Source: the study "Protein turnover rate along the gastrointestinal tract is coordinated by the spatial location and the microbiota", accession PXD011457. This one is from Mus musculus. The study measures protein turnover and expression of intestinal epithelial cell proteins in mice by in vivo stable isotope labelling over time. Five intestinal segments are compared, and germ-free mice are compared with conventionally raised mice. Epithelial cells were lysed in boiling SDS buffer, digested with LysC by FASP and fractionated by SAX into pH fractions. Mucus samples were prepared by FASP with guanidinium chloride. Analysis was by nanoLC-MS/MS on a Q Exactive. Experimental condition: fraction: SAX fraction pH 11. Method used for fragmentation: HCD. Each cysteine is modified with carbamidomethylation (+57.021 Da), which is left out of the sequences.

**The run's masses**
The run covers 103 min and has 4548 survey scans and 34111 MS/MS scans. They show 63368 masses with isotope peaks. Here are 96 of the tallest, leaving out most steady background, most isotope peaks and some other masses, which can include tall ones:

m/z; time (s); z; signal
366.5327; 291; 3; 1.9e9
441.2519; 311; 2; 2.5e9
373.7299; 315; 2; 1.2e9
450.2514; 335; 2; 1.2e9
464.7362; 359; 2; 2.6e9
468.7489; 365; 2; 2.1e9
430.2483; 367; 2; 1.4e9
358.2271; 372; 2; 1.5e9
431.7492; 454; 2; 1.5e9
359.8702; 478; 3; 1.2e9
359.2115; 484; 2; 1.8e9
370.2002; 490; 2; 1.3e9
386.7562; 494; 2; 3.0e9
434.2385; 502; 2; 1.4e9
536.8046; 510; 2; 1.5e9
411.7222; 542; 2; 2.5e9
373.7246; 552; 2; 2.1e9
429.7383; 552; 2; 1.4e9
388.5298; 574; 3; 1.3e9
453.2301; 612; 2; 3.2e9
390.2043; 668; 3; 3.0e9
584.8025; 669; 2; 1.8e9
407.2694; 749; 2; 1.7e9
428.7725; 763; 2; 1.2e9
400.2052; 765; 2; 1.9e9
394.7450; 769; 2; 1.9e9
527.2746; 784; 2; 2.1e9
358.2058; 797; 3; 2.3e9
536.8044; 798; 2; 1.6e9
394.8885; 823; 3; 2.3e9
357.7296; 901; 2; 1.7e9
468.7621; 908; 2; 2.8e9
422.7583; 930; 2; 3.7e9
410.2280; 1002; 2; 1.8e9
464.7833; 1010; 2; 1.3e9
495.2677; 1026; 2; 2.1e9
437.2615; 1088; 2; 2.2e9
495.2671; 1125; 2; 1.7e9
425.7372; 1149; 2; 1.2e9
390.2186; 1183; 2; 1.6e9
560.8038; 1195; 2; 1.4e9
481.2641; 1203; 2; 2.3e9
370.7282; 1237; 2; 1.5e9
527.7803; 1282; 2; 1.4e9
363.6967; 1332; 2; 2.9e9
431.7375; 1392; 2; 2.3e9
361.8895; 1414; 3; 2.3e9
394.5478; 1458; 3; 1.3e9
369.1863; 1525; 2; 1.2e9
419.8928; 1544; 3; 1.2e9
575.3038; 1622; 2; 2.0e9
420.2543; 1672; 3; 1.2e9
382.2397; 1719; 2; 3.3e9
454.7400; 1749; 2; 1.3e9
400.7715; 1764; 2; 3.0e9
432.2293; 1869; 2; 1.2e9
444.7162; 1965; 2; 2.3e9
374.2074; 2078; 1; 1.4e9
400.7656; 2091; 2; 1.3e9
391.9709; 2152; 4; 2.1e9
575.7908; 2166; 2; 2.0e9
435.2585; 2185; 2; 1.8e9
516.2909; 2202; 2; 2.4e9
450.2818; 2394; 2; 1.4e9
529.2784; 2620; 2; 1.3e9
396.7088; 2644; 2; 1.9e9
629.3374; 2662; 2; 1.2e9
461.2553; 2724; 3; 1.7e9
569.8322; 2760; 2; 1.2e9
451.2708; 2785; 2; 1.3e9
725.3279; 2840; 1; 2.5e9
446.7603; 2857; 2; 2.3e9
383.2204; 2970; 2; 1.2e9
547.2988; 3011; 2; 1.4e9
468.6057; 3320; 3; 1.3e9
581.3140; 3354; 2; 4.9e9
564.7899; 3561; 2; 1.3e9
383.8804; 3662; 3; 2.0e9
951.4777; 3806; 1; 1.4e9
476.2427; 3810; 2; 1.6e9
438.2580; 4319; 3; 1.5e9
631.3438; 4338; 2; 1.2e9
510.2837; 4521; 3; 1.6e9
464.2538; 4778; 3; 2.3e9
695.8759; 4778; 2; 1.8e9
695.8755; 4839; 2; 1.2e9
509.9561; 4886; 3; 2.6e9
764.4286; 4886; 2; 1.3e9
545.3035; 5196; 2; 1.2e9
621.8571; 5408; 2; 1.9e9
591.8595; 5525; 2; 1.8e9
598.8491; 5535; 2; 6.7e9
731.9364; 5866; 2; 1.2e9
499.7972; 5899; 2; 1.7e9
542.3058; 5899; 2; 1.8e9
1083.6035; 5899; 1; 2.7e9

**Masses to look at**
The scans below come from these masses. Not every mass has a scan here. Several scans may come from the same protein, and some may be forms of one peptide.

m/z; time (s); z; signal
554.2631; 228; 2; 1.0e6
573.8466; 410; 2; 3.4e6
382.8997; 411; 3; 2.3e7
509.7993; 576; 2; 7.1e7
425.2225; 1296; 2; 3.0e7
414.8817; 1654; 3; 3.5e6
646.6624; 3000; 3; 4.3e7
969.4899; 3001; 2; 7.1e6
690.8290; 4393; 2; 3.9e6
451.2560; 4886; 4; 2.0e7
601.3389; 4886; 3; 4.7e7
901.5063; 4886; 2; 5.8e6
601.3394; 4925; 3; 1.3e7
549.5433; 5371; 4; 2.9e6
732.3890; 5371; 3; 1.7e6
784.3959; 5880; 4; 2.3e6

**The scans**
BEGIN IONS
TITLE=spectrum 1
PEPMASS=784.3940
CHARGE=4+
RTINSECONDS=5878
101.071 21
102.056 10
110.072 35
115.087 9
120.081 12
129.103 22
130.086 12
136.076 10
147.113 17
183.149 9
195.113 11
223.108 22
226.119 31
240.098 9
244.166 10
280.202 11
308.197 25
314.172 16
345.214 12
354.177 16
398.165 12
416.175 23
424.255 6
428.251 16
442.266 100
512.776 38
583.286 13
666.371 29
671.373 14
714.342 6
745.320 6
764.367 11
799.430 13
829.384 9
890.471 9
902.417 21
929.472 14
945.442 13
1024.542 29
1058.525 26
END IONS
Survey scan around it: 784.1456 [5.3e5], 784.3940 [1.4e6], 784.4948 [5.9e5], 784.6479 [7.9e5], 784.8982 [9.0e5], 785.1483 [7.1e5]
Top hit: FMHPRFELPMGTTEQ(+0.98)PPLPQQTQPPTK (confidence 60%); alternatively FMHPRFELPMGTTEQPPLPQQTQPPTK via the M+1 peak (confidence 30%)
A deamidated peptide is hard to tell from a heavier isotope of the unmodified one.
Assigned peaks under the best match: 101.071: immonium Q, 102.056: immonium E, 110.072: immonium H, 120.081: immonium F, 129.103: y1-H2O+, 130.086: y1-NH3+, 147.113: y1+, 195.113: int(PP), 226.119: int(PQ), 308.197: int(PPL), 345.214: y3+, 354.177: int(PQQ), 398.165: b3-H2O+, 416.175: b3+, 424.255: y4-H2O+, 442.266: y4+, 512.776: y9++, 583.286: int(PQQTQ), 666.371: y12++, 671.373: y6+, 764.367: b13-H2O++, 799.430: y7+, 829.384: b14-NH3++, 902.417: b15++, 945.442: b7+, 1024.542: y9+, 1058.525: b8+

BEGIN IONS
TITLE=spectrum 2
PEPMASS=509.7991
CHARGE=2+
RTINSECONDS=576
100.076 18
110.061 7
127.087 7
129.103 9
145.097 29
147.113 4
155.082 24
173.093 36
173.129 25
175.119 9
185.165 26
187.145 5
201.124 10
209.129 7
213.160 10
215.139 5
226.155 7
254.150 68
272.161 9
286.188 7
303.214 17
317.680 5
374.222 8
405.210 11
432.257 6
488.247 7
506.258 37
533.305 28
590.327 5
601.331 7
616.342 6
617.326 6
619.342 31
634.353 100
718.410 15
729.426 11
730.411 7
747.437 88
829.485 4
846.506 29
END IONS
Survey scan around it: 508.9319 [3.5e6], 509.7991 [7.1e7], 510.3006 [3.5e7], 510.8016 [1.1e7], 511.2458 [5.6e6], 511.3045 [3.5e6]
Top hit: ATVLTTERK (confidence 99%)
Assigned peaks: 129.103: y1-H2O+, 145.097: a2+, 147.113: y1+, 155.082: b2-H2O+, 173.093: b2+, 173.129: int(TV-CO), 185.165: int(VL-CO), 187.145: int(LT-CO), 201.124: int(TV), 213.160: int(VL), 215.139: int(LT), 254.150: b3-H2O+, 272.161: b3+, 286.188: y2-NH3+, 303.214: y2+, 317.680: y5++, 374.222: y6++, 432.257: y3+, 488.247: int(TTER), 533.305: y4+, 616.342: y5-H2O+, 617.326: y5-NH3+, 634.353: y5+, 729.426: y6-H2O+, 730.411: y6-NH3+, 747.437: y6+, 829.485: y7-NH3+, 846.506: y7+

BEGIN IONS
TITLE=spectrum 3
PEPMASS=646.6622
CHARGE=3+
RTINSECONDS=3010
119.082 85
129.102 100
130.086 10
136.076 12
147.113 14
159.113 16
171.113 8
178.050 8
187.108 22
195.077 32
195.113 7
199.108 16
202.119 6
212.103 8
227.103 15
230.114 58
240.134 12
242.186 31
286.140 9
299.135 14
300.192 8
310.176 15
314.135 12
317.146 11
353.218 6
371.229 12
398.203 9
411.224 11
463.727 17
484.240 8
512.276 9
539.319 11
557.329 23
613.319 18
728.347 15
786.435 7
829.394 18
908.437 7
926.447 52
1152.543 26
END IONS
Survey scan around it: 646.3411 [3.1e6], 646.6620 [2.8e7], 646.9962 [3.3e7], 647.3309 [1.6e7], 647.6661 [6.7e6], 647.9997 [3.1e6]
Top hit: TQSVLKEPEPTDTTTYK (confidence 99%)
Assigned peaks: 129.102: y1-H2O+, 130.086: y1-NH3+, 136.076: immonium Y, 147.113: y1+, 159.113: int(SV-CO), 171.113: int(PT-CO), 187.108: int(SV), 199.108: int(PT), 202.119: a2+, 212.103: b2-H2O+, 227.103: int(EP), 230.114: b2+, 242.186: int(LK), 299.135: b3-H2O+, 300.192: int(SVL), 310.176: y2+, 314.135: int(PTD), 317.146: b3+, 353.218: int(LKE-H2O), 371.229: int(LKE), 398.203: b4-H2O+, 411.224: y3+, 463.727: y8++, 484.240: int(KEPE), 512.276: y4+, 613.319: y5+, 728.347: y6+, 786.435: b7+, 829.394: y7+, 908.437: y8-H2O+, 926.447: y8+, 1152.543: y10+

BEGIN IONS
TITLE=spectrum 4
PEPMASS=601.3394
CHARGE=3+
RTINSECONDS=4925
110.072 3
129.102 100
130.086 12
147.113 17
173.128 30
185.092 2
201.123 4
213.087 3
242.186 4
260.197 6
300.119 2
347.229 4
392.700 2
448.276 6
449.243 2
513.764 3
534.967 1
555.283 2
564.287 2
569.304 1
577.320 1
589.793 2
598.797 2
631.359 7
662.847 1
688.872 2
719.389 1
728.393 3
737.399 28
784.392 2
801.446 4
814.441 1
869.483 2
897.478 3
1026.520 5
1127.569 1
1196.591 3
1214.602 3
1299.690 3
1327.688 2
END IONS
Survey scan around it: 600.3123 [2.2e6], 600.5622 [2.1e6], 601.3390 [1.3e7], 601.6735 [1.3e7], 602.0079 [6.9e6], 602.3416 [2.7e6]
Top hit: SLKPDSIRSQLETSLK (confidence 99%)
Assigned peaks: 129.102: y1-H2O+, 130.086: y1-NH3+, 147.113: y1+, 173.128: a2+, 185.092: int(PD-CO), 201.123: b2+, 213.087: int(PD), 242.186: y2-H2O+, 260.197: y2+, 300.119: int(PDS), 347.229: y3+, 448.276: y4+, 569.304: int(PDSIR), 577.320: y5+, 631.359: y11++, 688.872: y12++, 719.389: b13-H2O++, 728.393: b13++, 737.399: y13++, 801.446: y14++

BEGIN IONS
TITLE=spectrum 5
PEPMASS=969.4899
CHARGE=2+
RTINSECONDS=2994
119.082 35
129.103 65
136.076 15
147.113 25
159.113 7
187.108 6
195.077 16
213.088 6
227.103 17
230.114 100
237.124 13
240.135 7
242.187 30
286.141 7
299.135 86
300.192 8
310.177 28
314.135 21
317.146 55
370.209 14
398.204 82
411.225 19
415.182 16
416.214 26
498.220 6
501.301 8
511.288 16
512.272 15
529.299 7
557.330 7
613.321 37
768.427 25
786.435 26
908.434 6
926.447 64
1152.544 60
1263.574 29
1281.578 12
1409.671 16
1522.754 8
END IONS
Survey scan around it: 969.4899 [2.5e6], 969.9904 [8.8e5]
Same neutral mass as scan 3, at another charge and at about the same time. The peaks in common include that scan's b7+, y1+, y2+, y3+, y4+, y5+, y8+ and y10+.
Top hit: TQSVLKEPEPTDTTTYK (confidence 99%)
Assigned peaks: 129.103: y1-H2O+, 136.076: immonium Y, 147.113: y1+, 159.113: int(SV-CO), 187.108: int(SV), 213.088: b2-NH3+, 227.103: int(EP), 230.114: b2+, 242.187: int(LK), 299.135: b3-H2O+, 300.192: int(SVL), 310.177: y2+, 314.135: int(PTD), 317.146: b3+, 398.204: b4-H2O+, 411.225: y3+, 415.182: int(PTDT), 416.214: b4+, 501.301: a5+, 511.288: b5-H2O+, 512.272: y4+, 529.299: b5+, 613.321: y5+, 768.427: b7-H2O+, 786.435: b7+, 908.434: y8-H2O+, 926.447: y8+, 1152.544: y10+, 1263.574: y11-H2O+, 1281.578: y11+, 1409.671: y12+, 1522.754: y13+

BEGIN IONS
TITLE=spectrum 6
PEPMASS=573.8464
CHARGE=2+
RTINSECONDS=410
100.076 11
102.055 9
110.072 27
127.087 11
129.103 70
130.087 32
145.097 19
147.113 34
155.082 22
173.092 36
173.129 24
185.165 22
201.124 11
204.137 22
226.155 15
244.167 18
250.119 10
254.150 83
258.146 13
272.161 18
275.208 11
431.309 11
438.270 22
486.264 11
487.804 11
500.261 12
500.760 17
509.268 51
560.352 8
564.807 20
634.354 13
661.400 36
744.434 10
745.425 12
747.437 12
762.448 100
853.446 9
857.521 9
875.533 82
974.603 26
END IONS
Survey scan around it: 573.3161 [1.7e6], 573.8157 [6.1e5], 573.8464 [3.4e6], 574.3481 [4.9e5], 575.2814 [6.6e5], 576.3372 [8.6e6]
Compared with scan 2, the neutral mass is about 128.09 Da heavier. Shared peaks include scan 2's b2+, b3+ and y1+. Shifted by that mass: that scan's y2+ to 431.309 (y3+ here), y3+ to 560.352 (y4+ here), y4+ to 661.400 (y5+ here), y5+ to 762.448 (y6+ here), y6+ to 875.533 (y7+ here).
Top hit: ATVLTTERKK (confidence 99%)
Assigned peaks: 102.055: immonium E, 129.103: y1-H2O+, 130.087: y1-NH3+, 145.097: a2+, 147.113: y1+, 155.082: b2-H2O+, 173.092: b2+, 173.129: int(TV-CO), 201.124: int(TV), 244.167: a3+, 254.150: b3-H2O+, 272.161: b3+, 275.208: y2+, 431.309: y3+, 438.270: y7++, 487.804: y8++, 560.352: y4+, 661.400: y5+, 744.434: y6-H2O+, 745.425: y6-NH3+, 762.448: y6+, 857.521: y7-H2O+, 875.533: y7+, 974.603: y8+

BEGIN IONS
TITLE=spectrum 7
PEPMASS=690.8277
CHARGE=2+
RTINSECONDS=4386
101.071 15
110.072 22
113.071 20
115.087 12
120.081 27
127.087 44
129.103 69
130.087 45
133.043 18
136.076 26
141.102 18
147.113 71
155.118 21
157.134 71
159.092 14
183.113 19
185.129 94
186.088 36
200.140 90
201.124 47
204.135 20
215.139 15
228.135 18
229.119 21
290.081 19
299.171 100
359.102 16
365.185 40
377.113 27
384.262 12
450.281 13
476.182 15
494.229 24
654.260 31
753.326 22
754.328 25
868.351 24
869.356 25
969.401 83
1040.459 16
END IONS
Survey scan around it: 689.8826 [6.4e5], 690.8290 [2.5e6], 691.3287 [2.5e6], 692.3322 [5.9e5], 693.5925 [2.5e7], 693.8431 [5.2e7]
Top hit: IANITDVCESMK (confidence 99%)
Assigned peaks: 129.103: y1-H2O+, 130.087: y1-NH3+, 133.043: immonium C(cam), 147.113: y1+, 157.134: a2+, 185.129: b2+, 186.088: int(AN), 200.140: int(NI-CO), 215.139: int(IT), 228.135: int(NI), 290.081: int(CE), 299.171: b3+, 359.102: int(CES-H2O), 365.185: y3+, 377.113: int(CES), 476.182: int(TDVC), 494.229: y4+, 654.260: y5+, 753.326: y6+, 868.351: y7+, 869.356: y7+ 13C, 969.401: y8+

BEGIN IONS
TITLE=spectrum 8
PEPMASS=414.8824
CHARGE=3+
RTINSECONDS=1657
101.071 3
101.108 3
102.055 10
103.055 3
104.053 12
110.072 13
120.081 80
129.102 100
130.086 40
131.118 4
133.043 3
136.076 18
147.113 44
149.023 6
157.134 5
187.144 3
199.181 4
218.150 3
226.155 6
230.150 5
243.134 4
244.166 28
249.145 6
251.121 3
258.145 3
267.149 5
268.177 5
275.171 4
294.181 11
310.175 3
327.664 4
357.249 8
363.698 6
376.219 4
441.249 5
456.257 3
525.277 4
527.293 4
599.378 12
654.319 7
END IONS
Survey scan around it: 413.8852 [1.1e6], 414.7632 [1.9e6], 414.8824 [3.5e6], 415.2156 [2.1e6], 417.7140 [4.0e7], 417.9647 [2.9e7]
Top hit: KREQEMFFK (confidence 90%)
Assigned peaks: 101.071: immonium Q, 101.108: a1+, 102.055: immonium E, 104.053: immonium M, 120.081: immonium F, 129.102: y1-H2O+, 130.086: y1-NH3+, 147.113: y1+, 268.177: b2-NH3+, 294.181: y2+, 327.664: b5-NH3++, 441.249: y3+, 525.277: b4-NH3+, 654.319: b5-NH3+

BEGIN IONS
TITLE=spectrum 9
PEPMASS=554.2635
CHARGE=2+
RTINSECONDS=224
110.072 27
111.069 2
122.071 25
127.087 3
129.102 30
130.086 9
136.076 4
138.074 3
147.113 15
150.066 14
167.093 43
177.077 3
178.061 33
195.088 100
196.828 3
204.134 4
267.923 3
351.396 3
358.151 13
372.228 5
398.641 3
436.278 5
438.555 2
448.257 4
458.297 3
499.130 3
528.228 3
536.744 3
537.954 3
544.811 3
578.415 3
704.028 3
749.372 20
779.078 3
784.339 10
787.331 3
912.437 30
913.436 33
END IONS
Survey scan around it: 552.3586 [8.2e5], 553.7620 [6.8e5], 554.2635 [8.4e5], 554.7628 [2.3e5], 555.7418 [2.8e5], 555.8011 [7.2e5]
Top hit: GHYANRCTK via the M+1 peak (confidence 50%); alternatively other (confidence 50%)
Assigned peaks: 110.072: immonium H, 129.102: y1-H2O+, 130.086: y1-NH3+, 136.076: immonium Y, 147.113: y1+, 167.093: a2+, 177.077: b2-H2O+, 195.088: b2+, 358.151: b3+, 749.372: y6+, 912.437: y7+, 913.436: y7+ 13C

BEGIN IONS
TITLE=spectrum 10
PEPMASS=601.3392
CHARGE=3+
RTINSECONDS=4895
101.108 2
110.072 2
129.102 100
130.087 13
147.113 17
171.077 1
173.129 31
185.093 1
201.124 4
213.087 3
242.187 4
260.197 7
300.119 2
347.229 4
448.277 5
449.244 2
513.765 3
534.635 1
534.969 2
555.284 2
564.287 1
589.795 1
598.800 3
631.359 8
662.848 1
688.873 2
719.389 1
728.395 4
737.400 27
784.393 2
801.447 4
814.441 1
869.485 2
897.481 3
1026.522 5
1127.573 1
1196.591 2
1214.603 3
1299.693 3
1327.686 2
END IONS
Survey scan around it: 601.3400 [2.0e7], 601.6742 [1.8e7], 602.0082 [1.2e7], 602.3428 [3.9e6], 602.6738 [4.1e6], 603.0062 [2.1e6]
The same precursor as scan 4. Shared peaks include that scan's y1+, y2+, y3+, y4+, y11++, y12++, y13++ and y14++.
Top hit: SLKPDSIRSQLETSLK (confidence 99%)
Assigned peaks: 101.108: immonium K, 129.102: y1-H2O+, 130.087: y1-NH3+, 147.113: y1+, 173.129: a2+, 185.093: int(PD-CO), 201.124: b2+, 213.087: int(PD), 242.187: y2-H2O+, 260.197: y2+, 300.119: int(PDS), 347.229: y3+, 448.277: y4+, 534.635: y14+++, 534.969: y14+++ 13C, 631.359: y11++, 688.873: y12++, 719.389: b13-H2O++, 728.395: b13++, 737.400: y13++, 801.447: y14++

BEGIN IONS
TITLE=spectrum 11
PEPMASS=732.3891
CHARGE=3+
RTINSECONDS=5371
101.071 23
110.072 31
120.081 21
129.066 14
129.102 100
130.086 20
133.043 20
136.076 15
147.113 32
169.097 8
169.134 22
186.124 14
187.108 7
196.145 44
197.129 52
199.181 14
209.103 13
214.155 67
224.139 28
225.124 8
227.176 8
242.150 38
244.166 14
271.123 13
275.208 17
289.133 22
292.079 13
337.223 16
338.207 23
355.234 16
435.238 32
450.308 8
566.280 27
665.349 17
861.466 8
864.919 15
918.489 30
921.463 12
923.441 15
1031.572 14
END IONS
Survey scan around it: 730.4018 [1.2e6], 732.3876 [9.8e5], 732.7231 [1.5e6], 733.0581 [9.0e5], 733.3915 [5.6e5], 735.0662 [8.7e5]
Top hit: QLILVGDHCQLGPVVMCKK (confidence 99%)
Assigned peaks: 101.071: a1+, 110.072: immonium H, 129.102: y1-H2O+, 130.086: y1-NH3+, 133.043: immonium C(cam), 147.113: y1+, 169.134: int(PV-CO), 197.129: int(PV), 199.181: int(LI-CO), 214.155: a2+, 224.139: b2-H2O+, 225.124: b2-NH3+, 227.176: int(LI), 242.150: b2+, 275.208: y2+, 289.133: int(CK), 292.079: int(MC), 337.223: b3-H2O+, 338.207: b3-NH3+, 355.234: b3+, 435.238: y3+, 450.308: b4-H2O+, 566.280: y4+, 665.349: y5+, 861.466: y7+, 918.489: y8+, 1031.572: y9+

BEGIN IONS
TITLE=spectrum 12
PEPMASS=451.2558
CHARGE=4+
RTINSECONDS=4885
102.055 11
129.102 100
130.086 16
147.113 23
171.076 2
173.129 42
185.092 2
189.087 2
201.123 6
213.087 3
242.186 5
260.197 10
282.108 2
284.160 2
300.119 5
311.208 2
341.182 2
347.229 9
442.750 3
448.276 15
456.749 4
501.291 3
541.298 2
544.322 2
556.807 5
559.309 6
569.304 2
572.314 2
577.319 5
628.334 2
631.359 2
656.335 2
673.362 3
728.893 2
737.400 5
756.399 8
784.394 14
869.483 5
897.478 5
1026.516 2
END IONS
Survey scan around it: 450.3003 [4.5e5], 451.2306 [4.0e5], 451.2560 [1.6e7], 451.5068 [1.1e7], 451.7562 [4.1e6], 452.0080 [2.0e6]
Same neutral mass as scan 10, at another charge and at about the same time. Recurring here: that scan's b2+, y1+, y2+, y3+, y4+, y11++ and y13++.
Top hit: SLKPDSIRSQLETSLK (confidence 99%)
Assigned peaks: 102.055: immonium E, 129.102: y1-H2O+, 130.086: y1-NH3+, 147.113: y1+, 171.076: int(TS-H2O), 173.129: a2+, 185.092: int(PD-CO), 189.087: int(TS), 201.123: b2+, 213.087: int(PD), 242.186: y2-H2O+, 260.197: y2+, 282.108: int(PDS-H2O), 300.119: int(PDS), 311.208: b3-H2O+, 341.182: int(KPD), 347.229: y3+, 448.276: y4+, 541.298: b5+, 556.807: b10++, 559.309: y5-H2O+, 569.304: int(PDSIR), 577.319: y5+, 628.334: b6+, 631.359: y11++, 656.335: int(PDSIRS), 737.400: y13++

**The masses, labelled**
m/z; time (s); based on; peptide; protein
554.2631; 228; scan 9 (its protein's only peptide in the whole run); GHYANRCTK via the M+1 peak (uncertain); Cpsf4, if the peptide is right (rests on one peptide)
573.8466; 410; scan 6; ATVLTTERKK; Prpf19
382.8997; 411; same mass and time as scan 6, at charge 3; ATVLTTERKK; Prpf19
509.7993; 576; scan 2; ATVLTTERK; Prpf19
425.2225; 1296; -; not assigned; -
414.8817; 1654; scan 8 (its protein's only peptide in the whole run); KREQEMFFK; Stk10 (rests on one peptide)
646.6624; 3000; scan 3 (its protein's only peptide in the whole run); TQSVLKEPEPTDTTTYK; Ndufv3 (rests on one peptide)
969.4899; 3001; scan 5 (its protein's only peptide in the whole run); TQSVLKEPEPTDTTTYK; Ndufv3 (rests on one peptide)
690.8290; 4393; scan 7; IANITDVCESMK; Hnf4a
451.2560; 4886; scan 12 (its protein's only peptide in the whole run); SLKPDSIRSQLETSLK; Akr7a2 (rests on one peptide)
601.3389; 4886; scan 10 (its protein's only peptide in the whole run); SLKPDSIRSQLETSLK; Akr7a2 (rests on one peptide)
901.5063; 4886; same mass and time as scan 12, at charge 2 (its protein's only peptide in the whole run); SLKPDSIRSQLETSLK; Akr7a2 (rests on one peptide)
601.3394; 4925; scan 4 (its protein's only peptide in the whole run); SLKPDSIRSQLETSLK; Akr7a2 (rests on one peptide)
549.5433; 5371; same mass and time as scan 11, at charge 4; QLILVGDHCQLGPVVMCKK; Upf1
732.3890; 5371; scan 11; QLILVGDHCQLGPVVMCKK; Upf1
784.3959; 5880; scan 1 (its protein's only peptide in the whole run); FMHPRFELPMGTTEQ(+0.98)PPLPQQTQPPTK (uncertain); Cpsf4 (rests on one peptide)

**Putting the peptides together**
- Scans 2 and 6: 2 peptides of Pre-mRNA-processing factor 19 (Prpf19, Q99KP6). These scans cover residues 180-189 of its 504 residues.